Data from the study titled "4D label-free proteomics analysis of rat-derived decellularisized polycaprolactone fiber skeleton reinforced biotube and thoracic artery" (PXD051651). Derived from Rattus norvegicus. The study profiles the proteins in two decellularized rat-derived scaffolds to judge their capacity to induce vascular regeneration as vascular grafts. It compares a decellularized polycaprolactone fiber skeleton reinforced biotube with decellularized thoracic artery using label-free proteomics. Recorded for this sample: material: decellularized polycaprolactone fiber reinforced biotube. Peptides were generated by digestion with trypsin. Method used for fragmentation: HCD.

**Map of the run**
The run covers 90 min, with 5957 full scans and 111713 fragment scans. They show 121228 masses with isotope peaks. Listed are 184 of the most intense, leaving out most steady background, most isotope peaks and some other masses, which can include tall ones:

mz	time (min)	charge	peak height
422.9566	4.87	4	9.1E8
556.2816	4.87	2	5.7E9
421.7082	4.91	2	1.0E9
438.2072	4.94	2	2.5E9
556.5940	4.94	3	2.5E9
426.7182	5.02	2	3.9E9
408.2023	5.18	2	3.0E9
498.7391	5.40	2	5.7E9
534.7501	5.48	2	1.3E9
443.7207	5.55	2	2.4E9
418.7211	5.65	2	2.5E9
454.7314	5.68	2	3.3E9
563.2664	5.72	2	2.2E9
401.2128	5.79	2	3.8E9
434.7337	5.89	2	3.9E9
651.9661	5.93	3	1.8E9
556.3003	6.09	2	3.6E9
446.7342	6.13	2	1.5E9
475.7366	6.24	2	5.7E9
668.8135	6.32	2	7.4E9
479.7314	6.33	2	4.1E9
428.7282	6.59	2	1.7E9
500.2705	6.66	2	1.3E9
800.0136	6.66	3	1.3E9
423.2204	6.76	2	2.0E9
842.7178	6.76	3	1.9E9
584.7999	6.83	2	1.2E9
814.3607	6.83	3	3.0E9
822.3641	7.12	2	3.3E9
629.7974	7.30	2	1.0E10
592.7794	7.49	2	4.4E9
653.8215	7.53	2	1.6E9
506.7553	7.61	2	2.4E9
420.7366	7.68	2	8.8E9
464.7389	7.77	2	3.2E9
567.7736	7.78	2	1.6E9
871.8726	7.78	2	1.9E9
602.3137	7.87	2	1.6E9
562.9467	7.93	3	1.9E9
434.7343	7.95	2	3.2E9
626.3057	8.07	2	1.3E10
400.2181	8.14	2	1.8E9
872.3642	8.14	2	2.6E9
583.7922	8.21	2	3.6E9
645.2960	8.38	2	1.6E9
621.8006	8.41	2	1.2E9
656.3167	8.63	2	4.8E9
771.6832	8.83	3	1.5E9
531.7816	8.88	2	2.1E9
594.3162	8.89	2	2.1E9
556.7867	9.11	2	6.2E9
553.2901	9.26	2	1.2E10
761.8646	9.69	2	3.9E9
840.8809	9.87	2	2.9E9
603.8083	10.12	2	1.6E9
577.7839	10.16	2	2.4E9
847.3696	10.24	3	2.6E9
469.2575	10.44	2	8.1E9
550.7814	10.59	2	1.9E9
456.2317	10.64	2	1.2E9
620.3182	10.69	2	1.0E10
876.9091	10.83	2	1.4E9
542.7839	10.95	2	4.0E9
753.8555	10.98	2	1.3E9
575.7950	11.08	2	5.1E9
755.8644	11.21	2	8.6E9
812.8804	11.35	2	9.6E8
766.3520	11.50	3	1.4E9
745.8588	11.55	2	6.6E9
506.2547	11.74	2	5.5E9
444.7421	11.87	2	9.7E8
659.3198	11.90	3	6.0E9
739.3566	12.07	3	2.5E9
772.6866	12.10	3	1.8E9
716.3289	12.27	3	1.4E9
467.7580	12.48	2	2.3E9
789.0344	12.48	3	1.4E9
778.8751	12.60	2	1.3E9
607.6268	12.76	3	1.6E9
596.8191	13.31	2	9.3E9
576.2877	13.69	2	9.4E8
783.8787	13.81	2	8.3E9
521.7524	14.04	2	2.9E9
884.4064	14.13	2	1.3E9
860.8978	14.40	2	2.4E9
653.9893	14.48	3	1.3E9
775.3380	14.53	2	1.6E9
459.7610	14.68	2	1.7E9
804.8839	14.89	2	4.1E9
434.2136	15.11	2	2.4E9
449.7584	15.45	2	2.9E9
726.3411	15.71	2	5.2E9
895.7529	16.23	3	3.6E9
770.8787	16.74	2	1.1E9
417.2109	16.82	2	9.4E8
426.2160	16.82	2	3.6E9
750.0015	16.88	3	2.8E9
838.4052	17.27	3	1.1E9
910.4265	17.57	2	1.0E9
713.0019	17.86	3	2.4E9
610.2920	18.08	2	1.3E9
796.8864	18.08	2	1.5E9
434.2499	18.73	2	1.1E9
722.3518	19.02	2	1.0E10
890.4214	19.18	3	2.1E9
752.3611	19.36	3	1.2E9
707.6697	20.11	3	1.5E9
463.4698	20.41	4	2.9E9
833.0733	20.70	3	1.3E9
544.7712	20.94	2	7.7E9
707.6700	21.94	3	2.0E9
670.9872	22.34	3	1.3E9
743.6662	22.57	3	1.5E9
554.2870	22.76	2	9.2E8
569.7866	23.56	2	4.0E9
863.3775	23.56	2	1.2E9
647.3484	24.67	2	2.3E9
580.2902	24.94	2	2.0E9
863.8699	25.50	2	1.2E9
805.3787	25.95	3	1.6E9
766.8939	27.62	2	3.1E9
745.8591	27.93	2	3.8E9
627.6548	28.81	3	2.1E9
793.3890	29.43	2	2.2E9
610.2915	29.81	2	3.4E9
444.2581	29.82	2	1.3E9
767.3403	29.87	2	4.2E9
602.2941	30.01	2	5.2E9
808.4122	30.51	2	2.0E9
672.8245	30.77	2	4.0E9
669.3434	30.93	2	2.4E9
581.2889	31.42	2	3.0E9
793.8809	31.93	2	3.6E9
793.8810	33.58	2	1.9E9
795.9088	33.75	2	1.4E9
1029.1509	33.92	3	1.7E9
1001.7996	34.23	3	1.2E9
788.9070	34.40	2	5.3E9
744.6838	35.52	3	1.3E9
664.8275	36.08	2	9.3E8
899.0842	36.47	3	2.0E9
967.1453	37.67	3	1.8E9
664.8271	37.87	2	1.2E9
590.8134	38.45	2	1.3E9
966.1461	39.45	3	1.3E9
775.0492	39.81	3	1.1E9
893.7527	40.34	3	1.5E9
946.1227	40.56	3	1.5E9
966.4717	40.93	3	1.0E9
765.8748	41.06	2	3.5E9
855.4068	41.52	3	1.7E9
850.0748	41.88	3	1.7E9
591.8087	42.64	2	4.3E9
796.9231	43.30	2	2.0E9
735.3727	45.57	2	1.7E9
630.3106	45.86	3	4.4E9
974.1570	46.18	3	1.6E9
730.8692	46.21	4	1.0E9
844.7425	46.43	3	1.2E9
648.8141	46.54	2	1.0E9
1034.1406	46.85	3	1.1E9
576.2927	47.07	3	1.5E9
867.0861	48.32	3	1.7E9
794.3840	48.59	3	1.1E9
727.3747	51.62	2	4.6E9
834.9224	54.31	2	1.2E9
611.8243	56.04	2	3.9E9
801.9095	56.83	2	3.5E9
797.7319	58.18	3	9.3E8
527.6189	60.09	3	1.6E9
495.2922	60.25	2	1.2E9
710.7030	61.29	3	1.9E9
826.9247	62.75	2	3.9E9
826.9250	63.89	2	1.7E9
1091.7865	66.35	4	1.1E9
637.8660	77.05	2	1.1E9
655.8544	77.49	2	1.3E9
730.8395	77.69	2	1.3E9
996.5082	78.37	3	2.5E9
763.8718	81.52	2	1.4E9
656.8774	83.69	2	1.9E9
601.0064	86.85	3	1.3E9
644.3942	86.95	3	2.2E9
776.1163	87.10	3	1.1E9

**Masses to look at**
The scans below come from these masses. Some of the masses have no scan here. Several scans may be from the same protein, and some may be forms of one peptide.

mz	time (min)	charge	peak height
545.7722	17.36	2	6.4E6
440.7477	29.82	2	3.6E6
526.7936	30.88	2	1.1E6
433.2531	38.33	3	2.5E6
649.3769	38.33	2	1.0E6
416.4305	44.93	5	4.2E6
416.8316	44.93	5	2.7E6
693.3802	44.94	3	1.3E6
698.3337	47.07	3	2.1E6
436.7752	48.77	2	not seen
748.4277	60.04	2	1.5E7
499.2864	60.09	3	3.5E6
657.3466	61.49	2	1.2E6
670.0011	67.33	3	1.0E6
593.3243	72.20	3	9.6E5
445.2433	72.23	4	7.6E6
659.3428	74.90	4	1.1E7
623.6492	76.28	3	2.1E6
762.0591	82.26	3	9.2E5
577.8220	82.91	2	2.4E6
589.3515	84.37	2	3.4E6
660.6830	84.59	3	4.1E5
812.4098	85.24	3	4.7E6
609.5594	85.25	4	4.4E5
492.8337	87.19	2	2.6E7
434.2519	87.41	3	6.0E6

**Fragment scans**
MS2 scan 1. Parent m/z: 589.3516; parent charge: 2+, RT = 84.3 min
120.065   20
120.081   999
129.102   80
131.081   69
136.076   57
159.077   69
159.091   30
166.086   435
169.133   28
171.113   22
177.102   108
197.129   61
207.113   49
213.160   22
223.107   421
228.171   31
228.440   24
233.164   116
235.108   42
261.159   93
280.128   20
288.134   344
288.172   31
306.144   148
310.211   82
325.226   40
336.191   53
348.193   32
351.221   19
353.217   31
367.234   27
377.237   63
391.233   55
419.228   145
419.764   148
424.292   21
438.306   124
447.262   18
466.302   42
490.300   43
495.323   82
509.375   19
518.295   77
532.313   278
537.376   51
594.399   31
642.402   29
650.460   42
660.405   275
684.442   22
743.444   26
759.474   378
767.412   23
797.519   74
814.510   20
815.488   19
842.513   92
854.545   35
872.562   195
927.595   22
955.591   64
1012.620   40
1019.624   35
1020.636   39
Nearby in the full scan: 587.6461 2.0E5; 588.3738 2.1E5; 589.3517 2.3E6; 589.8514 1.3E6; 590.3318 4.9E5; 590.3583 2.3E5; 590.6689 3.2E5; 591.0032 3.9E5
Matches:
  ASFLVKPVLGF (very strong, 99%)
Labelled peaks:
| m/z | ion |
|---|---|
| 120.081 | immonium F |
| 131.081 | a2 |
| 159.077 | b2 |
| 166.086 | y1 |
| 169.133 | PV-28 internal |
| 171.113 | LG internal |
| 197.129 | PV internal |
| 207.113 | SF-28 internal |
| 213.160 | LV internal |
| 223.107 | y2 |
| 228.171 | VK internal |
| 233.164 | FL-28 internal |
| 235.108 | SF internal |
| 261.159 | FL internal |
| 288.134 | b3-18 |
| 306.144 | b3 |
| 310.211 | PVL internal |
| 325.226 | VKP internal |
| 336.191 | y3 |
| 348.193 | SFL internal |
| 367.234 | PVLG internal |
| 391.233 | a4 |
| 419.228 | b4 |
| 424.292 | VKPV internal |
| 438.306 | LVKP internal |
| 447.262 | SFLV internal |
| 490.300 | a5 |
| 518.295 | b5 |
| 532.313 | y5 |
| 660.405 | y6 |
| 743.444 | b7 |
| 759.474 | y7 |
| 842.513 | b8 |
| 872.562 | y8 |
| 927.595 | a9 |
| 955.591 | b9 |
| 1012.620 | b10 |
| 1019.624 | y9 |
| 1020.636 | y9 M+1 |

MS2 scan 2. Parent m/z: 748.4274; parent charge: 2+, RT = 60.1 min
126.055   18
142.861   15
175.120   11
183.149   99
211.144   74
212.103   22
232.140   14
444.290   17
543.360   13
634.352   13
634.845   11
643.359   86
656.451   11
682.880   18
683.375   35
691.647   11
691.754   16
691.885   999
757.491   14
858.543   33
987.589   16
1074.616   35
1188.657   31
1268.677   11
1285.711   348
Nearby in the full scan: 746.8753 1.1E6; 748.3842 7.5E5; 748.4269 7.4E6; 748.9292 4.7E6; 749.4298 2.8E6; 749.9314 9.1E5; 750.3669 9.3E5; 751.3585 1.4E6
Matches:
  IPPNSETTLVLVGR (very strong, 99%)
Labelled peaks:
| m/z | ion |
|---|---|
| 175.120 | y1 |
| 183.149 | a2 |
| 211.144 | b2 |
| 212.103 | PN internal |
| 232.140 | y2 |
| 444.290 | y4 |
| 543.360 | y5 |
| 634.352 | y12-18^2+ |
| 634.845 | y12-17^2+ |
| 643.359 | y12^2+ |
| 656.451 | y6 |
| 682.880 | y13-18^2+ |
| 683.375 | y13-17^2+ |
| 691.885 | y13^2+ |
| 757.491 | y7 |
| 858.543 | y8 |
| 987.589 | y9 |
| 1074.616 | y10 |
| 1188.657 | y11 |
| 1268.677 | y12-17 |
| 1285.711 | y12 |

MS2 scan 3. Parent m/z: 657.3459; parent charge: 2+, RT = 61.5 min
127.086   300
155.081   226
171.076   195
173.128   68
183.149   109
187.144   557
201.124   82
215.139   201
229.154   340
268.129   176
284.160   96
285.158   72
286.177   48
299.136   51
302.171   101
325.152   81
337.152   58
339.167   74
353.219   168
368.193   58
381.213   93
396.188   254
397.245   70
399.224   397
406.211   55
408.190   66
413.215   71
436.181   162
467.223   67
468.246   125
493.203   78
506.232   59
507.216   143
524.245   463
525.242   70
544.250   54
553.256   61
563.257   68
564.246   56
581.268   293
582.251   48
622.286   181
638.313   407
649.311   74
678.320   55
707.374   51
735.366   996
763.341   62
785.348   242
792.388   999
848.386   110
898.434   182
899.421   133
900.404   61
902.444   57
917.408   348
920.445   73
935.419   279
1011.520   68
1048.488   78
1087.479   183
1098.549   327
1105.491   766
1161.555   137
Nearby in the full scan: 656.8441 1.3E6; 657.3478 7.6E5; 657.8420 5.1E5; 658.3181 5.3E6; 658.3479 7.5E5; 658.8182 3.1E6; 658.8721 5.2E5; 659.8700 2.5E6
Matches:
  TLSLLYSEMQK at M+1 (very strong, 99%)
Labelled peaks:
| m/z | ion |
|---|---|
| 187.144 | a2 |
| 215.139 | b2 |
| 284.160 | b3-18 |
| 302.171 | b3 |
| 397.245 | b4-18 |
| 406.211 | y3 |
| 622.286 | y5 |
| 785.348 | y6 |
| 898.434 | y7 |
| 1011.520 | y8 |
| 1098.549 | y9 |

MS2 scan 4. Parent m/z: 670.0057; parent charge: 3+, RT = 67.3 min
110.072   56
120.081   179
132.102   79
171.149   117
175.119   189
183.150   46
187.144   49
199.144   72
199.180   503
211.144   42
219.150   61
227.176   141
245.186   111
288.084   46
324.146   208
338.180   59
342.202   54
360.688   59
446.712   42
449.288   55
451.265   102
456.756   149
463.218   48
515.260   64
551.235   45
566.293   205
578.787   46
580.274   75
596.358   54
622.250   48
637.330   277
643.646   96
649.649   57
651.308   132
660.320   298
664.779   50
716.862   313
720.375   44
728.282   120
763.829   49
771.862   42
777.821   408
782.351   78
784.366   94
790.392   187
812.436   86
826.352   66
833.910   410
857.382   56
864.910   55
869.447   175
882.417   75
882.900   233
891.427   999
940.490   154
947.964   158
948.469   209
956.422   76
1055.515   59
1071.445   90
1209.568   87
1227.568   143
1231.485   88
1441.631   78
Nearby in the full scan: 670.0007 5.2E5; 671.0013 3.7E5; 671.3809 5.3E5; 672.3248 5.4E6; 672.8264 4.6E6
Matches:
  LLDSFIYEDQIRPQDR (strong, 90%)
Labelled peaks:
| m/z | ion |
|---|---|
| 120.081 | immonium F |
| 175.119 | y1 |
| 199.180 | a2 |
| 227.176 | b2 |
| 342.202 | b3 |
| 456.756 | y7^2+ |
| 463.218 | LDSF internal |
| 515.260 | y4 |
| 578.787 | y9^2+ |
| 651.308 | y10-18^2+ |
| 660.320 | y10^2+ |
| 716.862 | y11^2+ |
| 790.392 | y12^2+ |
| 833.910 | y13^2+ |
| 882.417 | y14-18^2+ |
| 882.900 | y14-17^2+ |
| 891.427 | y14^2+ |
| 947.964 | y15^2+ |
| 948.469 | y15^2+ M+1 |

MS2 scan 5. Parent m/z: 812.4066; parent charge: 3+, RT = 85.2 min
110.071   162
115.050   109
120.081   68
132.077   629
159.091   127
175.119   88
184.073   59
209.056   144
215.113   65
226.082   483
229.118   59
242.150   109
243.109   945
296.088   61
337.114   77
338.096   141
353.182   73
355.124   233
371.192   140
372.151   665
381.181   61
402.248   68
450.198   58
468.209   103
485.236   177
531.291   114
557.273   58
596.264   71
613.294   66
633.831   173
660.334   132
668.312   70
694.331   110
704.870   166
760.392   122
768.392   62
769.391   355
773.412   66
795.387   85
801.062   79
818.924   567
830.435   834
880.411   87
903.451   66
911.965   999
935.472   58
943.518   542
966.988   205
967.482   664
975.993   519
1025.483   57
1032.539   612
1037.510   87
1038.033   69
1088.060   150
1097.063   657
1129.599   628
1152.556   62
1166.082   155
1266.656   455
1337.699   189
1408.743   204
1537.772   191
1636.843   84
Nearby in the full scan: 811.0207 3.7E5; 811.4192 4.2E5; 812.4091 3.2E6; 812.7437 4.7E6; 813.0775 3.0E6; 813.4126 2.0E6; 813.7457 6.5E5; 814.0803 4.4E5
Matches:
  NQELQWVEAAHWIGLEENLR (very strong, 99%)
Labelled peaks:
| m/z | ion |
|---|---|
| 110.071 | immonium H |
| 159.091 | immonium W |
| 175.119 | y1 |
| 215.113 | a2 |
| 226.082 | b2-17 |
| 229.118 | VE internal |
| 242.150 | LQ internal |
| 243.109 | b2 |
| 353.182 | QEL-18 internal |
| 355.124 | b3-17 |
| 371.192 | QEL internal |
| 372.151 | b3 |
| 402.248 | y3 |
| 468.209 | b4-17 |
| 485.236 | b4 |
| 531.291 | y4 |
| 557.273 | ELQW internal |
| 596.264 | b5-17 |
| 613.294 | b5 |
| 633.831 | y10^2+ |
| 660.334 | y5 |
| 704.870 | y12^2+ |
| 760.392 | y13-18^2+ |
| 769.391 | y13^2+ |
| 773.412 | y6 |
| 818.924 | y14^2+ |
| 830.435 | y7 |
| 903.451 | y15-17^2+ |
| 911.965 | y15^2+ |
| 943.518 | y8 |
| 966.988 | y16-18^2+ |
| 967.482 | y16-17^2+ |
| 975.993 | y16^2+ |
| 1032.539 | y17^2+ |
| 1088.060 | y18-18^2+ |
| 1097.063 | y18^2+ |
| 1129.599 | y9 |
| 1266.656 | y10 |
| 1337.699 | y11 |
| 1408.743 | y12 |
| 1537.772 | y13 |
| 1636.843 | y14 |

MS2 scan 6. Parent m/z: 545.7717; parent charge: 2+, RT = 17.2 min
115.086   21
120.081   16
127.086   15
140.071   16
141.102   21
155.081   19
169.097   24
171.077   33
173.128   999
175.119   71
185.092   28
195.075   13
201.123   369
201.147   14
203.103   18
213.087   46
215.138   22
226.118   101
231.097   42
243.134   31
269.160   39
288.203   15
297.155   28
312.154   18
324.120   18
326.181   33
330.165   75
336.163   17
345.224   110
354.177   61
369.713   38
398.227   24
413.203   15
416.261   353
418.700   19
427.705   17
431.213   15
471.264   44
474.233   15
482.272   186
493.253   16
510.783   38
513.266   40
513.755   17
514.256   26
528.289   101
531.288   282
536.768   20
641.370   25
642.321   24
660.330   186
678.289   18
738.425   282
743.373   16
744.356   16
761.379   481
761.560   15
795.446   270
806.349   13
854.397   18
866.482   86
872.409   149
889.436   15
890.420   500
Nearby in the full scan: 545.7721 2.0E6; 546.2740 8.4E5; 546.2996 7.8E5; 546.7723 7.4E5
Matches:
  SLETELQDR (very strong, 99%)
Labelled peaks:
| m/z | ion |
|---|---|
| 173.128 | a2 |
| 175.119 | y1 |
| 201.123 | b2 |
| 203.103 | ET-28 internal |
| 213.087 | ET-18 internal |
| 215.138 | LE-28 internal |
| 231.097 | ET internal |
| 243.134 | LE internal |
| 312.154 | b3-18 |
| 330.165 | b3 |
| 413.203 | b4-18 |
| 431.213 | b4 |
| 493.253 | y8-18^2+ |
| 514.256 | y4-17 |
| 531.288 | y4 |
| 536.768 | parent-18^2+ |
| 642.321 | y5-18 |
| 660.330 | y5 |
| 743.373 | y6-18 |
| 744.356 | y6-17 |
| 761.379 | y6 |
| 872.409 | y7-18 |
| 890.420 | y7 |

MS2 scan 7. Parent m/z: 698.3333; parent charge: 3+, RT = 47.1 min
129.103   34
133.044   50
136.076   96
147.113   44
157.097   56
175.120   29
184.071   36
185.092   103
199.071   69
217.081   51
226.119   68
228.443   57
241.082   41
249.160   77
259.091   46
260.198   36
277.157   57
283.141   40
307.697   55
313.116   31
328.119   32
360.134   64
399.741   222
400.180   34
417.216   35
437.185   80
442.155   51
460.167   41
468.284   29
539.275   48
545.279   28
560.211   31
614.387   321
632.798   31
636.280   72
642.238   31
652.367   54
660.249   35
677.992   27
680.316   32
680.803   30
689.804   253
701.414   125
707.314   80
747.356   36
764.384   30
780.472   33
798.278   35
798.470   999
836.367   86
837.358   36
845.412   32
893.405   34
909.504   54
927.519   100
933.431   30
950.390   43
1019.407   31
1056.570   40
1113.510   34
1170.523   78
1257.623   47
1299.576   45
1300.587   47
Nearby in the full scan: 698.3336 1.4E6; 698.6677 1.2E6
Matches:
  LYC(cam)AQAEGGSEEPSPSGILK (very strong, 99%)
Labelled peaks:
| m/z | ion |
|---|---|
| 129.103 | y1-18 |
| 133.044 | immonium C(cam) |
| 136.076 | immonium Y |
| 147.113 | y1 |
| 157.097 | PS-28 internal |
| 185.092 | PS internal |
| 199.071 | SE-18 internal |
| 217.081 | SE internal |
| 241.082 | EE-18 internal |
| 249.160 | a2 |
| 259.091 | EE internal |
| 260.198 | y2 |
| 277.157 | b2 |
| 307.697 | y6^2+ |
| 360.134 | C(cam)AQ internal |
| 399.741 | y8^2+ |
| 400.180 | AQAE internal |
| 437.185 | b3 |
| 468.284 | PSGIL internal |
| 614.387 | y6 |
| 636.280 | b5 |
| 701.414 | y7 |
| 707.314 | b6 |
| 780.472 | y8-18 |
| 798.470 | y8 |
| 836.367 | b7 |
| 909.504 | y9-18 |
| 927.519 | y9 |
| 950.390 | b9 |
| 1019.407 | b10-18 |
| 1056.570 | y10 |
| 1257.623 | y13 |

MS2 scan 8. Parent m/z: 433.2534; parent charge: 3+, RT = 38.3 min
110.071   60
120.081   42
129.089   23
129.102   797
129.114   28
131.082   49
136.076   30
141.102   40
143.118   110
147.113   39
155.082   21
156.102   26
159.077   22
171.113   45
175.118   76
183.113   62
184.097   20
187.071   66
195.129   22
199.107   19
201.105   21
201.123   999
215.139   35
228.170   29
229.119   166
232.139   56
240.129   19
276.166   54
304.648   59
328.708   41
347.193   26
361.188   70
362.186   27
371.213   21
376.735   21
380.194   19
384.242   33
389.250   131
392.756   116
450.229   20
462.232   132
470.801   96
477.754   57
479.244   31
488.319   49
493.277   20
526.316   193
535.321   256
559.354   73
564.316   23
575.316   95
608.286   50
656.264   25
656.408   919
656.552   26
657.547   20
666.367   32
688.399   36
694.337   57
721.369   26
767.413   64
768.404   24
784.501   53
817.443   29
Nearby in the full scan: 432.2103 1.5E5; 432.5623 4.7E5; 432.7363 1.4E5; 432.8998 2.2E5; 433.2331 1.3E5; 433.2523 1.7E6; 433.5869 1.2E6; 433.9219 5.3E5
Matches:
  DLEGVKPAVLTR (very strong, 99%)
Labelled peaks:
| m/z | ion |
|---|---|
| 129.114 | immonium R |
| 143.118 | AV-28 internal |
| 159.077 | EG-28 internal |
| 171.113 | AV internal |
| 175.118 | y1 |
| 187.071 | EG internal |
| 195.129 | y3^2+ |
| 201.123 | a2 |
| 215.139 | LT internal |
| 228.170 | VK internal |
| 229.119 | b2 |
| 276.166 | y2 |
| 328.708 | y6^2+ |
| 384.242 | y7-17^2+ |
| 389.250 | y3 |
| 392.756 | y7^2+ |
| 470.801 | y9^2+ |
| 488.319 | y4 |
| 526.316 | y10-18^2+ |
| 535.321 | y10^2+ |
| 559.354 | y5 |
| 656.408 | y6 |
| 784.501 | y7 |

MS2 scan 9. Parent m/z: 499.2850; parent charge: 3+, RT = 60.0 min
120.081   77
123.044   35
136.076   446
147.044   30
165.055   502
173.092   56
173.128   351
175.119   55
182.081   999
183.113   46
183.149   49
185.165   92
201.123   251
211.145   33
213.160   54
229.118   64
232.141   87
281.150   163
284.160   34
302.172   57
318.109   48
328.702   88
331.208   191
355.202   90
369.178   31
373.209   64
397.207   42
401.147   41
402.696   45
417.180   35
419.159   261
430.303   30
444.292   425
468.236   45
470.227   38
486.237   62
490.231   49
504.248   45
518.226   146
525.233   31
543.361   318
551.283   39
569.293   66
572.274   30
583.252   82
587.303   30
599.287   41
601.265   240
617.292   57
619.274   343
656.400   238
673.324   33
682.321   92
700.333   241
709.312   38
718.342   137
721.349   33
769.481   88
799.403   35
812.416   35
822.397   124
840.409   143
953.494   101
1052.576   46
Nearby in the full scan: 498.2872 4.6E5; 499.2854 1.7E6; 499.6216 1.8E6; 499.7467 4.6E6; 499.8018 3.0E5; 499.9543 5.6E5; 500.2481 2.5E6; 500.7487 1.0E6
The same neutral mass as scan 2, in a different charge state and at about the same time. The peaks in common include scan 2's b2, y1, y2, y4 and y5.
Matches:
  IPPNSETTLVLVGR (very strong, 99%)
Labelled peaks:
| m/z | ion |
|---|---|
| 175.119 | y1 |
| 183.149 | a2 |
| 211.145 | b2 |
| 232.141 | y2 |
| 331.208 | y3 |
| 444.292 | y4 |
| 525.233 | PPNSE internal |
| 543.361 | y5 |
| 721.349 | b7-18 |
| 812.416 | a8 |
| 822.397 | b8-18 |
| 840.409 | b8 |
| 953.494 | b9 |

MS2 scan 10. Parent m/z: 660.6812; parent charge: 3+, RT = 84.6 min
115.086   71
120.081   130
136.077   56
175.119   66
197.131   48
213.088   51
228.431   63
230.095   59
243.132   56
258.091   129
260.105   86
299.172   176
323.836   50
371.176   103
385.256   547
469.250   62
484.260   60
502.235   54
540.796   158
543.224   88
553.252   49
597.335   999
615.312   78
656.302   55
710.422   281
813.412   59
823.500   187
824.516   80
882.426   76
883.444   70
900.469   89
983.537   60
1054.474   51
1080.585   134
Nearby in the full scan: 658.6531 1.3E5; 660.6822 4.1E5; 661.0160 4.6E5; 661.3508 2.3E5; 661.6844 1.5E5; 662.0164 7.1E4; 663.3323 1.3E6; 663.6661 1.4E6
Matches:
  QMIIEPTSPC(cam)LLPDPLR (very strong, 99%)
Labelled peaks:
| m/z | ion |
|---|---|
| 175.119 | y1 |
| 213.088 | PD internal |
| 230.095 | PC(cam)-28 internal |
| 243.132 | IE internal |
| 258.091 | PC(cam) internal |
| 260.105 | b2 |
| 299.172 | y5^2+ |
| 371.176 | PC(cam)L internal |
| 385.256 | y3 |
| 469.250 | b4-17 |
| 484.260 | PC(cam)LL internal |
| 540.796 | y9^2+ |
| 543.224 | PTSPC(cam) internal |
| 597.335 | y5 |
| 615.312 | b5 |
| 656.302 | PTSPC(cam)L internal |
| 710.422 | y6 |
| 813.412 | b7 |
| 823.500 | y7 |
| 882.426 | b8-18 |
| 983.537 | y8 |
| 1080.585 | y9 |

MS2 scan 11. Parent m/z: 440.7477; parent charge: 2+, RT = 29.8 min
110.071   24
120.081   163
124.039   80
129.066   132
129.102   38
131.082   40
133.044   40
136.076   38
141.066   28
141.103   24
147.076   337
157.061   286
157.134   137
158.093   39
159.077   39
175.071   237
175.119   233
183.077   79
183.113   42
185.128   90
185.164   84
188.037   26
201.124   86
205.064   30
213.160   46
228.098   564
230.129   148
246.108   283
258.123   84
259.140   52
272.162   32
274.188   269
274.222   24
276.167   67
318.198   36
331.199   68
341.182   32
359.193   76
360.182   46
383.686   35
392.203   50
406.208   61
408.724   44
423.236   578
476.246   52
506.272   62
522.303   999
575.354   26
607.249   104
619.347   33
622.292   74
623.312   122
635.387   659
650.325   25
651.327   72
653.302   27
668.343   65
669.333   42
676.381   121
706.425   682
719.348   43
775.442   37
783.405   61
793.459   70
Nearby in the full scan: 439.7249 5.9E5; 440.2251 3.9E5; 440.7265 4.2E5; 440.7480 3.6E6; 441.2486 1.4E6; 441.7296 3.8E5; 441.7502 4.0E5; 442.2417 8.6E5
Matches:
  SSALVFTR (very strong, 99%)
Labelled peaks:
| m/z | ion |
|---|---|
| 120.081 | immonium F |
| 131.082 | SA-28 internal |
| 141.066 | SA-18 internal |
| 147.076 | a2 |
| 157.061 | b2-18 |
| 157.134 | AL-28 internal |
| 158.093 | y1-17 |
| 159.077 | SA internal |
| 175.071 | b2 |
| 175.119 | y1 |
| 185.128 | AL internal |
| 185.164 | LV-28 internal |
| 213.160 | LV internal |
| 228.098 | b3-18 |
| 246.108 | b3 |
| 259.140 | y2-17 |
| 272.162 | SAL internal |
| 276.167 | y2 |
| 318.198 | y5^2+ |
| 331.199 | a4 |
| 341.182 | b4-18 |
| 359.193 | b4 |
| 406.208 | y3-17 |
| 423.236 | y3 |
| 522.303 | y4 |
| 635.387 | y5 |
| 706.425 | y6 |
| 775.442 | y7-18 |
| 793.459 | y7 |

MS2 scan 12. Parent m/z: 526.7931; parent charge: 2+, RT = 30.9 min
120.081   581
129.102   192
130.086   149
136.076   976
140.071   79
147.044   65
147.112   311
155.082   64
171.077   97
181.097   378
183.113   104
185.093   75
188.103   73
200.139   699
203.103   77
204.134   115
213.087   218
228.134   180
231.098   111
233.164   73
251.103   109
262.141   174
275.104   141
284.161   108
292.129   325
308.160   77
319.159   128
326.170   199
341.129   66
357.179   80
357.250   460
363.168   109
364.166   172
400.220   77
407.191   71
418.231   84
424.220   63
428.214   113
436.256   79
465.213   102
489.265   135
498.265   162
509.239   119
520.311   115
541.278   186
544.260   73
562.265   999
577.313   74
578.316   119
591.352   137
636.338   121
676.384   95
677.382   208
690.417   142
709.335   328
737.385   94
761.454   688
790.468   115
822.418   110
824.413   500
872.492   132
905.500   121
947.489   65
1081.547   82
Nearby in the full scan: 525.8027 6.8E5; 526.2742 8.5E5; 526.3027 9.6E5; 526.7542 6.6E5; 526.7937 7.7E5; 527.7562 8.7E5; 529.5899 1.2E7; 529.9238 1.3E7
Matches:
  YQAVAYPIK (very strong, 99%)
Labelled peaks:
| m/z | ion |
|---|---|
| 129.102 | y1-18 |
| 130.086 | y1-17 |
| 136.076 | immonium Y |
| 147.112 | y1 |
| 275.104 | b2-17 |
| 292.129 | b2 |
| 357.250 | y3 |
| 363.168 | b3 |
| 520.311 | y4 |
| 591.352 | y5 |
| 690.417 | y6 |
| 761.454 | y7 |
| 872.492 | y8-17 |
Further peaks fit a co-eluting peptide: ETLFPTC(cam)GK/2 at m/z 526.76, with y2 204.134, b2 231.098, y3 364.166, y4 465.213, y5 562.265, y6 709.335, y7 822.418

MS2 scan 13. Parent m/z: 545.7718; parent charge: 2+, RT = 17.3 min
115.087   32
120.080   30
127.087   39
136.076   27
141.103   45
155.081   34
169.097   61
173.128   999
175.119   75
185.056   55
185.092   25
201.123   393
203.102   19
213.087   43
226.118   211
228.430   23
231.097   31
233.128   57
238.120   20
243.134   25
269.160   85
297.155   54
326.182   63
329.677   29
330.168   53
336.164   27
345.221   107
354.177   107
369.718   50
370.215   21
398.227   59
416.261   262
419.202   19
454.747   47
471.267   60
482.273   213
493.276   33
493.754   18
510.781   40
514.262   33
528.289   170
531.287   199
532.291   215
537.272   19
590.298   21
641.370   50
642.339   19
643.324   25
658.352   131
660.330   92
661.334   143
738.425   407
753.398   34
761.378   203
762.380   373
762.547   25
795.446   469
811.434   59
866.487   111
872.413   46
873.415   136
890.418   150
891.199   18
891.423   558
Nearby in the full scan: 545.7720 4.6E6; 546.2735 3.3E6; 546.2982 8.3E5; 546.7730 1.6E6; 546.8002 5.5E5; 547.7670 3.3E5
The same precursor as scan 6 and at about the same time. Recurring here: that scan's b2, b3, y1, y4, y5, y6 and y7.
Matches:
  SLETELQDR (very strong, 98%)
Labelled peaks:
| m/z | ion |
|---|---|
| 173.128 | a2 |
| 175.119 | y1 |
| 201.123 | b2 |
| 330.168 | b3 |
| 514.262 | y4-17 |
| 531.287 | y4 |
| 660.330 | y5 |
| 761.378 | y6 |
| 872.413 | y7-18 |
| 890.418 | y7 |

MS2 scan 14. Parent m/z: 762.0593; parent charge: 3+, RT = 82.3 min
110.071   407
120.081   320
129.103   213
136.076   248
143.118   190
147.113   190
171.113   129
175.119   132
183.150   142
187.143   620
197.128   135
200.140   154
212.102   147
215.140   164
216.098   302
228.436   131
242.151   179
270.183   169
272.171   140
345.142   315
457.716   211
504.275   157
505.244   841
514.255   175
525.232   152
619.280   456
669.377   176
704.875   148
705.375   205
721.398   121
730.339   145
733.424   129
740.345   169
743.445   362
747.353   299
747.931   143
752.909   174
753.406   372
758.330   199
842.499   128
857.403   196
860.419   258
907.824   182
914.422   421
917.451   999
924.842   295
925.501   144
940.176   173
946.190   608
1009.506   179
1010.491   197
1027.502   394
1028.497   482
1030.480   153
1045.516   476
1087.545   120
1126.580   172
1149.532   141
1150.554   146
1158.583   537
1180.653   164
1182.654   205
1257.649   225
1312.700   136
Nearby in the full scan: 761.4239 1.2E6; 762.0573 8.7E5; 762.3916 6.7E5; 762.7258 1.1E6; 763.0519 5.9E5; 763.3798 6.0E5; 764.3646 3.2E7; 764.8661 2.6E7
Matches:
  TNELGDAGVGLVLQGLQNPTC(cam)K (very strong, 99%)
Labelled peaks:
| m/z | ion |
|---|---|
| 129.103 | y1-18 |
| 143.118 | LG-28 internal |
| 147.113 | y1 |
| 171.113 | LG internal |
| 212.102 | NP internal |
| 216.098 | b2 |
| 242.151 | LQ internal |
| 270.183 | VGL internal |
| 345.142 | b3 |
| 505.244 | y4 |
| 514.255 | y9-18^2+ |
| 619.280 | y5 |
| 705.375 | y13-18^2+ |
| 730.339 | a8 |
| 747.353 | y6 |
| 758.330 | b8 |
| 857.403 | b9 |
| 860.419 | y7 |
| 914.422 | b10 |
| 917.451 | y8 |
| 1009.506 | b11-18 |
| 1010.491 | b11-17 |
| 1027.502 | b11 |
| 1028.497 | y9-17 |
| 1045.516 | y9 |
| 1126.580 | b12 |
| 1158.583 | y10 |
| 1257.649 | y11 |

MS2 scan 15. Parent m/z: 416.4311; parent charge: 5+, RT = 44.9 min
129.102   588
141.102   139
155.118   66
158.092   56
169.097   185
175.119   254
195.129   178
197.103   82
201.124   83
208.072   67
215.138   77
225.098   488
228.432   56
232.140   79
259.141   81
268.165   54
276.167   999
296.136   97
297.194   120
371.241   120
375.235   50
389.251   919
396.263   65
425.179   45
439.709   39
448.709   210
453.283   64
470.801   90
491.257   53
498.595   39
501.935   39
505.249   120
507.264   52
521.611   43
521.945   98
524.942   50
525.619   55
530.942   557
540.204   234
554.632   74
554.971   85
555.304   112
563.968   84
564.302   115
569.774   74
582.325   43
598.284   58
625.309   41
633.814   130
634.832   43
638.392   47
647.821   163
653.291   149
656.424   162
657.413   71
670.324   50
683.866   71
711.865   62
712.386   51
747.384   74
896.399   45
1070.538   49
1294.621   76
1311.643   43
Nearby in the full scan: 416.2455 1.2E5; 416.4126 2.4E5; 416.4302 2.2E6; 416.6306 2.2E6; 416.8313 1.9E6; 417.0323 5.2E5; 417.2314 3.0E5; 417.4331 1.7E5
Relative to scan 8, the neutral mass is about 780.38 Da heavier. The peaks in common include that scan's y1, y2, y3, y3^2+ and y9^2+.
Matches:
  SHAEDLKDLEGVKPAVLTR (very strong, 99%)
Labelled peaks:
| m/z | ion |
|---|---|
| 141.102 | PA-28 internal |
| 158.092 | y1-17 |
| 169.097 | PA internal |
| 175.119 | y1 |
| 195.129 | y3^2+ |
| 197.103 | a2 |
| 215.138 | LT internal |
| 225.098 | b2 |
| 259.141 | y2-17 |
| 268.165 | PAV internal |
| 276.167 | y2 |
| 296.136 | b3 |
| 297.194 | KPA internal |
| 371.241 | y3-18 |
| 389.251 | y3 |
| 396.263 | VKPA internal |
| 425.179 | b4 |
| 439.709 | b8-18^2+ |
| 448.709 | b8^2+ |
| 470.801 | y9^2+ |
| 505.249 | b9^2+ |
| 507.264 | b14^3+ |
| 530.942 | b15^3+ |
| 540.204 | b5 |
| 563.968 | b16^3+ |
| 564.302 | b16^3+ M+1 |
| 569.774 | b10^2+ |
| 598.284 | b11^2+ |
| 638.392 | y6-18 |
| 647.821 | b12^2+ |
| 653.291 | b6 |
| 711.865 | b13^2+ |
| 896.399 | b8 |
| 1294.621 | b12 |

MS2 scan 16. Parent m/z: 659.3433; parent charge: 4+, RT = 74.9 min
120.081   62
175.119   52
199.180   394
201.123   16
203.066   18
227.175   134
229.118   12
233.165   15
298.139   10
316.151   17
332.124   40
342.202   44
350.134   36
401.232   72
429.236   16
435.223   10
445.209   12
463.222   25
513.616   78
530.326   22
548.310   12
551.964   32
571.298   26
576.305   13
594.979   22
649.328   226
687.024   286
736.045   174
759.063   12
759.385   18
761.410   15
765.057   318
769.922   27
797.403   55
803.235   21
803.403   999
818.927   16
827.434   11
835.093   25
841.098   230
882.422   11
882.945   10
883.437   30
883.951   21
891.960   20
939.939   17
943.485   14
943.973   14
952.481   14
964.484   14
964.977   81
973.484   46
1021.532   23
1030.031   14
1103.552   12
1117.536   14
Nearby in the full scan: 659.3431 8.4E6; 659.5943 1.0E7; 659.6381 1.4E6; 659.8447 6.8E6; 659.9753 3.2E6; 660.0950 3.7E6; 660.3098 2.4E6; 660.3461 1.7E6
Relative to scan 4, the neutral mass is about 626.35 Da heavier. Shared peaks include that scan's b2, b3 and y1. Shifted by that mass, divided by the ion's charge: that scan's y7^2+ to 769.922 (y12^2+ here), y9^2+ to 891.960 (y14^2+ here), y10^2+ to 973.484 (y15^2+ here), y11^2+ to 1030.031 (y16^2+ here), y12^2+ to 1103.552 (y17^2+ here).
Matches:
  LLDSFIYEDQIRPQDRDELLR (very strong, 99%)
Labelled peaks:
| m/z | ion |
|---|---|
| 120.081 | immonium F |
| 175.119 | y1 |
| 199.180 | a2 |
| 201.123 | LD-28 internal |
| 203.066 | DS internal |
| 227.175 | b2 |
| 229.118 | LD internal |
| 298.139 | LDS-18 internal |
| 316.151 | LDS internal |
| 332.124 | DSF-18 internal |
| 342.202 | b3 |
| 350.134 | DSF internal |
| 401.232 | y6^2+ |
| 429.236 | b4 |
| 513.616 | y12^3+ |
| 530.326 | y4 |
| 548.310 | a5 |
| 551.964 | y13^3+ |
| 571.298 | y9^2+ |
| 576.305 | b5 |
| 594.979 | y14^3+ |
| 649.328 | y15^3+ |
| 687.024 | y16^3+ |
| 736.045 | y17^3+ |
| 761.410 | y12-17^2+ |
| 765.057 | y18^3+ |
| 769.922 | y12^2+ |
| 803.403 | y19^3+ |
| 818.927 | y13-17^2+ |
| 827.434 | y13^2+ |
| 841.098 | y20^3+ |
| 882.945 | y14-18^2+ |
| 883.437 | y14-17^2+ |
| 891.960 | y14^2+ |
| 964.484 | y15-18^2+ |
| 964.977 | y15-17^2+ |
| 973.484 | y15^2+ |
| 1021.532 | y16-17^2+ |
| 1030.031 | y16^2+ |
| 1103.552 | y17^2+ |
| 1117.536 | b18^2+ |

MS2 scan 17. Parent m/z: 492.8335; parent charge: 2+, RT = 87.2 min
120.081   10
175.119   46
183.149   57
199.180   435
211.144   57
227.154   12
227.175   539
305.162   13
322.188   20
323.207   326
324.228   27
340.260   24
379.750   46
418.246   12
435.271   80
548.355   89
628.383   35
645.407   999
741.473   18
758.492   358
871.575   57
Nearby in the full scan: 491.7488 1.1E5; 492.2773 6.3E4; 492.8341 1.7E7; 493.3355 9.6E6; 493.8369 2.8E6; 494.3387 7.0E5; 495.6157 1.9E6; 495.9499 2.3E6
Matches:
  LLLPLIFR (very strong, 99%)
Labelled peaks:
| m/z | ion |
|---|---|
| 120.081 | immonium F |
| 175.119 | y1 |
| 183.149 | LP-28 internal |
| 199.180 | a2 |
| 211.144 | LP internal |
| 227.175 | b2 |
| 305.162 | y2-17 |
| 322.188 | y2 |
| 323.207 | y5^2+ |
| 324.228 | LLP internal |
| 340.260 | b3 |
| 379.750 | y6^2+ |
| 418.246 | y3-17 |
| 435.271 | y3 |
| 548.355 | y4 |
| 628.383 | y5-17 |
| 645.407 | y5 |
| 758.492 | y6 |
| 871.575 | y7 |

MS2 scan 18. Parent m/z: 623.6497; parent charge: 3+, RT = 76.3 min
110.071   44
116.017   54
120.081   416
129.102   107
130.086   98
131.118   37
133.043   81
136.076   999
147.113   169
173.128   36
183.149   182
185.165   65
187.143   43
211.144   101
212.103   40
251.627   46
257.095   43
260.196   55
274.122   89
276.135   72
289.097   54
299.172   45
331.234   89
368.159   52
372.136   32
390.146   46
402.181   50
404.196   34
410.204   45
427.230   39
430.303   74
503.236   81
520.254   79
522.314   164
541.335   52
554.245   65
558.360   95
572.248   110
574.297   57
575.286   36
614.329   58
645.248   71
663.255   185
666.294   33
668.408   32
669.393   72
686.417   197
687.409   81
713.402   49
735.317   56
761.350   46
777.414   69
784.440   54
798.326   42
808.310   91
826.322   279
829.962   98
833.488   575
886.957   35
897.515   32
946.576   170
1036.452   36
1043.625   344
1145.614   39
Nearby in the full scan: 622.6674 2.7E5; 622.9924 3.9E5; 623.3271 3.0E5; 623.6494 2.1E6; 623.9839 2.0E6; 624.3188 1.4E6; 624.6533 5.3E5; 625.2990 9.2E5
Matches:
  LC(cam)QTC(cam)YPLFQQVAIK (very strong, 99%)
Labelled peaks:
| m/z | ion |
|---|---|
| 120.081 | immonium F |
| 129.102 | y1-18 |
| 130.086 | y1-17 |
| 133.043 | immonium C(cam) |
| 136.076 | immonium Y |
| 147.113 | y1 |
| 183.149 | PL-28 internal |
| 211.144 | PL internal |
| 260.196 | y2 |
| 274.122 | b2 |
| 276.135 | FQ internal |
| 289.097 | C(cam)Q internal |
| 299.172 | QVA internal |
| 331.234 | y3 |
| 372.136 | C(cam)QT-18 internal |
| 390.146 | C(cam)QT internal |
| 402.181 | b3 |
| 404.196 | FQQ internal |
| 427.230 | QQVA internal |
| 430.303 | y4 |
| 522.314 | y9^2+ |
| 541.335 | y5-17 |
| 558.360 | y5 |
| 614.329 | PLFQQ internal |
| 645.248 | b5-18 |
| 663.255 | b5 |
| 669.393 | y6-17 |
| 686.417 | y6 |
| 713.402 | PLFQQV internal |
| 798.326 | a6 |
| 808.310 | b6-18 |
| 826.322 | b6 |
| 833.488 | y7 |
| 946.576 | y8 |
| 1036.452 | b8 |
| 1043.625 | y9 |

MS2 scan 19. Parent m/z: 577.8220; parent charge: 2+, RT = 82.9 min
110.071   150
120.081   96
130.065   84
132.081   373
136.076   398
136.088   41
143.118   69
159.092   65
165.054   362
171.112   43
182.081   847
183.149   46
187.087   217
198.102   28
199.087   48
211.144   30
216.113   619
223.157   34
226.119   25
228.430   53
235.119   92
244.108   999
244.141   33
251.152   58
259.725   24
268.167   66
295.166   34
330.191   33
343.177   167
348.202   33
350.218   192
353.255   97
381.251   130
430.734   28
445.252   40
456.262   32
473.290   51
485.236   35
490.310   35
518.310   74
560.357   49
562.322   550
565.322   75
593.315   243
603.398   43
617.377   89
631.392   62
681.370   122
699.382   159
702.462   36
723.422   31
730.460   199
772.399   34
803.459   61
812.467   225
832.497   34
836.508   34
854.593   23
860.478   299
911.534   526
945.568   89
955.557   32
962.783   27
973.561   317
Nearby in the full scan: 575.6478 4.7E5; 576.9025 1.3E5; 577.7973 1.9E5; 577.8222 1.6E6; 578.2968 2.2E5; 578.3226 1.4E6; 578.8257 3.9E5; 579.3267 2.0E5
Matches:
  GWVIHPLGLY (very strong, 99%)
Labelled peaks:
| m/z | ion |
|---|---|
| 110.071 | immonium H |
| 136.076 | immonium Y |
| 143.118 | LG-28 internal |
| 159.092 | immonium W |
| 171.112 | LG internal |
| 182.081 | y1 |
| 183.149 | PL-28 internal |
| 211.144 | PL internal |
| 216.113 | a2 |
| 223.157 | IH-28 internal |
| 235.119 | HP internal |
| 244.108 | b2 |
| 251.152 | IH internal |
| 268.167 | PLG internal |
| 295.166 | y2 |
| 343.177 | b3 |
| 348.202 | IHP internal |
| 350.218 | VIH internal |
| 381.251 | PLGL internal |
| 456.262 | b4 |
| 562.322 | y5 |
| 565.322 | a5 |
| 593.315 | b5 |
| 699.382 | y6 |
| 803.459 | b7 |
| 812.467 | y7 |
| 860.478 | b8 |
| 911.534 | y8 |
| 945.568 | a9 |
| 955.557 | b9-18 |
| 973.561 | b9 |

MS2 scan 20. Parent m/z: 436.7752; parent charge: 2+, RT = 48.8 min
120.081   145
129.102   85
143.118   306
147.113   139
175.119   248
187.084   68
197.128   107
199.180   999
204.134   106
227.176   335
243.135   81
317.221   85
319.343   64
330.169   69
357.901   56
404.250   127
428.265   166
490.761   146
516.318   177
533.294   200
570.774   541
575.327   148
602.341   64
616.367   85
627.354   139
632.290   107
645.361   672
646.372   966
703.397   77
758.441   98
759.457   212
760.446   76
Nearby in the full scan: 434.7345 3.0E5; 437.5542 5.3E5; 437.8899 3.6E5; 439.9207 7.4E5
Matches:
  LLIESLGK (very strong, 99%)
Labelled peaks:
| m/z | ion |
|---|---|
| 129.102 | y1-18 |
| 147.113 | y1 |
| 199.180 | a2 |
| 204.134 | y2 |
| 227.176 | b2 |
| 243.135 | IE internal |
| 317.221 | y3 |
| 330.169 | IES internal |
| 404.250 | y4 |
| 428.265 | parent-17^2+ |
| 533.294 | y5 |
| 646.372 | y6 |
| 759.457 | y7 |

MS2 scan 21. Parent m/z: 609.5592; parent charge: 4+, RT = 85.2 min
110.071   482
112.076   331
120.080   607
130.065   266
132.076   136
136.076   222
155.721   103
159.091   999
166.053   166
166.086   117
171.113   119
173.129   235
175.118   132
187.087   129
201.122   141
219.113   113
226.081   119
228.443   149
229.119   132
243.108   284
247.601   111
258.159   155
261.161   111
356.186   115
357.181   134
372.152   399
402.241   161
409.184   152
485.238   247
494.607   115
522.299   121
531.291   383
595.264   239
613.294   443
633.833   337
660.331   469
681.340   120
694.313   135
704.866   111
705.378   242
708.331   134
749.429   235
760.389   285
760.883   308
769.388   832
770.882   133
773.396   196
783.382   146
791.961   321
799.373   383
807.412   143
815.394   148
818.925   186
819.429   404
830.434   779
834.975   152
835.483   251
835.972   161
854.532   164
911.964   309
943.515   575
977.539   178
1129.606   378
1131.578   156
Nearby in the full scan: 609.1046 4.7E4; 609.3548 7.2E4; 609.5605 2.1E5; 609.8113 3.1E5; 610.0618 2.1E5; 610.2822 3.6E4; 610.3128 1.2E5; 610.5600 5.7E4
The same neutral mass as scan 5, at another charge and at about the same time. Shared peaks include that scan's y7, y8, y9, y10^2+, y12^2+, y13^2+, y14^2+ and y15^2+.
Matches:
  NQELQWVEAAHWIGLEENLR (very strong, 99%)
Labelled peaks:
| m/z | ion |
|---|---|
| 110.071 | immonium H |
| 159.091 | immonium W |
| 171.113 | IG internal |
| 175.118 | y1 |
| 201.122 | VE-28 internal |
| 226.081 | b2-17 |
| 229.119 | VE internal |
| 243.108 | b2 |
| 372.152 | b3 |
| 402.241 | y3 |
| 409.184 | EAAH internal |
| 485.238 | b4 |
| 531.291 | y4 |
| 613.294 | b5 |
| 633.833 | y10^2+ |
| 660.331 | y5 |
| 704.866 | y12^2+ |
| 760.389 | y13-18^2+ |
| 760.883 | y13-17^2+ |
| 769.388 | y13^2+ |
| 799.373 | b6 |
| 818.925 | y14^2+ |
| 830.434 | y7 |
| 911.964 | y15^2+ |
| 943.515 | y8 |
| 1129.606 | y9 |

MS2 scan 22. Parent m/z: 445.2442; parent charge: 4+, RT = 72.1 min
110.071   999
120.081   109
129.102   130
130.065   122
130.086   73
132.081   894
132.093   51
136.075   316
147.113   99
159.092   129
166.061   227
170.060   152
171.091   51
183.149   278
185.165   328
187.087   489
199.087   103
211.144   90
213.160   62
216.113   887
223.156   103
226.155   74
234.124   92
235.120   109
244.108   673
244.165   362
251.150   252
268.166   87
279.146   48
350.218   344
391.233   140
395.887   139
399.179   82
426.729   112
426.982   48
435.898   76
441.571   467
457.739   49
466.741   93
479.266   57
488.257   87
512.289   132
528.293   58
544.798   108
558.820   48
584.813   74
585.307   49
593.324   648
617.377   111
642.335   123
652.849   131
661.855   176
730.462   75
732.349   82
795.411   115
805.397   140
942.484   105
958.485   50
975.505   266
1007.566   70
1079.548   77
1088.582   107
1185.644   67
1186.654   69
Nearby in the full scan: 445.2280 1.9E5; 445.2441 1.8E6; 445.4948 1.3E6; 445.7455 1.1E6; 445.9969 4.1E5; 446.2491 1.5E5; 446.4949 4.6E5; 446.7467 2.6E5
Relative to scan 19, this peptide measures about 623.32 Da heavier. Recurring here: scan 19's b2 and b5. Shifted by that mass: that scan's y1 to 805.397 (y6 here), y5 to 1185.644 (y10 here).
Matches:
  GWVIHPLGLYNHFPK (very strong, 99%)
Labelled peaks:
| m/z | ion |
|---|---|
| 110.071 | immonium H |
| 120.081 | immonium F |
| 129.102 | y1-18 |
| 130.086 | y1-17 |
| 136.075 | immonium Y |
| 147.113 | y1 |
| 159.092 | immonium W |
| 183.149 | PL-28 internal |
| 185.165 | VI-28 internal |
| 211.144 | PL internal |
| 213.160 | VI internal |
| 216.113 | a2 |
| 223.156 | IH-28 internal |
| 226.155 | y2-18 |
| 235.120 | HP internal |
| 244.108 | b2 |
| 244.165 | y2 |
| 251.150 | IH internal |
| 268.166 | PLG internal |
| 350.218 | VIH internal |
| 391.233 | y3 |
| 395.887 | y10^3+ |
| 399.179 | NHF internal |
| 441.571 | y11^3+ |
| 479.266 | y12^3+ |
| 488.257 | y8^2+ |
| 512.289 | y13^3+ |
| 528.293 | y4 |
| 544.798 | y9^2+ |
| 584.813 | y10-17^2+ |
| 593.324 | b5 |
| 642.335 | y5 |
| 661.855 | y11^2+ |
| 805.397 | y6 |
| 958.485 | y8-17 |
| 975.505 | y8 |
| 1088.582 | y9 |
| 1185.644 | y10 |
| 1186.654 | y10 M+1 |

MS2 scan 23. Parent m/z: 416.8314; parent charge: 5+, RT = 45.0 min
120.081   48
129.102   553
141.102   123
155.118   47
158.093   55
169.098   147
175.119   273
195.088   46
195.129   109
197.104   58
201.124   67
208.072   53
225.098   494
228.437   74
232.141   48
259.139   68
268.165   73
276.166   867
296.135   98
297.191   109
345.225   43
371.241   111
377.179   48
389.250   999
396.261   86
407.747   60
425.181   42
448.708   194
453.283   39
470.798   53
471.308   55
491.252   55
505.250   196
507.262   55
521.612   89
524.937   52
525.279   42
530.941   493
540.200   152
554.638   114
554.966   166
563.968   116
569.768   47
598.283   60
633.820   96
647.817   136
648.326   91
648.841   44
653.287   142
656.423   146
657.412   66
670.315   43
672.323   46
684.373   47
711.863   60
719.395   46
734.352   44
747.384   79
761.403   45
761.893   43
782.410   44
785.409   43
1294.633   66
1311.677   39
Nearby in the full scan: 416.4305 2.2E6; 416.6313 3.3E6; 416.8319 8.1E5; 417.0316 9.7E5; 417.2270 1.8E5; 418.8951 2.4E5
Matches:
  SHAEDLKDLEGVKPAVLTR at M+2 (very strong, 99%)
Labelled peaks:
| m/z | ion |
|---|---|
| 141.102 | PA-28 internal |
| 158.093 | y1-17 |
| 169.098 | PA internal |
| 175.119 | y1 |
| 195.129 | y3^2+ |
| 197.104 | a2 |
| 225.098 | b2 |
| 259.139 | y2-17 |
| 268.165 | PAV internal |
| 276.166 | y2 |
| 296.135 | b3 |
| 297.191 | KPA internal |
| 371.241 | y3-18 |
| 389.250 | y3 |
| 396.261 | VKPA internal |
| 425.181 | b4 |
| 448.708 | b8^2+ |
| 470.798 | y9^2+ |
| 505.250 | b9^2+ |
| 507.262 | b14^3+ |
| 530.941 | b15^3+ |
| 540.200 | b5 |
| 563.968 | b16^3+ |
| 569.768 | b10^2+ |
| 598.283 | b11^2+ |
| 647.817 | b12^2+ |
| 653.287 | b6 |
| 711.863 | b13^2+ |
| 1294.633 | b12 |

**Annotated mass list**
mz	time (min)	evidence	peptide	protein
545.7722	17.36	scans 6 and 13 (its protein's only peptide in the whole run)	SLETELQDR	RIKEN cDNA A630001G21 gene like (D4ACI5) (rests on one peptide)
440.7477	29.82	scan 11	SSALVFTR	Glmp
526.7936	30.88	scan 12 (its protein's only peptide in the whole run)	YQAVAYPIK	Ptafr (rests on one peptide)
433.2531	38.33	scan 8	DLEGVKPAVLTR	Slc4a1
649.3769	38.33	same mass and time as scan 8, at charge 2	DLEGVKPAVLTR	Slc4a1
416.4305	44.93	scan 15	SHAEDLKDLEGVKPAVLTR	Slc4a1
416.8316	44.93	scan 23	SHAEDLKDLEGVKPAVLTR at M+2	Slc4a1
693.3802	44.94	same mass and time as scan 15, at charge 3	SHAEDLKDLEGVKPAVLTR	Slc4a1
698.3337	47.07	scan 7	LYC(cam)AQAEGGSEEPSPSGILK	Slc4a1
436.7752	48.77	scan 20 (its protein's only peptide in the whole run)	LLIESLGK	Tbc1d15 (rests on one peptide)
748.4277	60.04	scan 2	IPPNSETTLVLVGR	Slc4a1
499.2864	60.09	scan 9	IPPNSETTLVLVGR	Slc4a1
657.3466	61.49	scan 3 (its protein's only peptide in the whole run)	TLSLLYSEMQK at M+1	Ostm1 (rests on one peptide)
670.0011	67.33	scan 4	LLDSFIYEDQIRPQDR	Slc4a1
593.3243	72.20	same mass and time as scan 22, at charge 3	GWVIHPLGLYNHFPK	Slc4a1
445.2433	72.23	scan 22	GWVIHPLGLYNHFPK	Slc4a1
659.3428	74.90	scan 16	LLDSFIYEDQIRPQDRDELLR	Slc4a1
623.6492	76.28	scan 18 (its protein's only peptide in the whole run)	LC(cam)QTC(cam)YPLFQQVAIK	Ostm1 (rests on one peptide)
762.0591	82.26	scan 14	TNELGDAGVGLVLQGLQNPTC(cam)K	Rnh1
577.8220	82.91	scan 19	GWVIHPLGLY	Slc4a1
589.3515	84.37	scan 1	ASFLVKPVLGF	Slc4a1
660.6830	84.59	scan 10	QMIIEPTSPC(cam)LLPDPLR	Timm50
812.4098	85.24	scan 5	NQELQWVEAAHWIGLEENLR	Slc4a1
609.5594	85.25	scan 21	NQELQWVEAAHWIGLEENLR	Slc4a1
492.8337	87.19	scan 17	LLLPLIFR	Slc4a1
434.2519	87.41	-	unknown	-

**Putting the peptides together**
- Scans 1, 2, 4, 5, 7, 8, 9, 15, 16, 17, 19, 21, 22 and 23: 11 peptides of Band 3 anion transport protein (Slc4a1, P23562). These scans cover residues 84-103, 149-169, 176-194, 213-257, 663-677 and 888-895 of its 927 residues.
- Scans 3 and 18: 2 peptides of Osteoclastogenesis associated transmembrane protein 1 (Ostm1, Q4QQU9). These scans cover residues 115-129 and 234-244 of its 338 residues.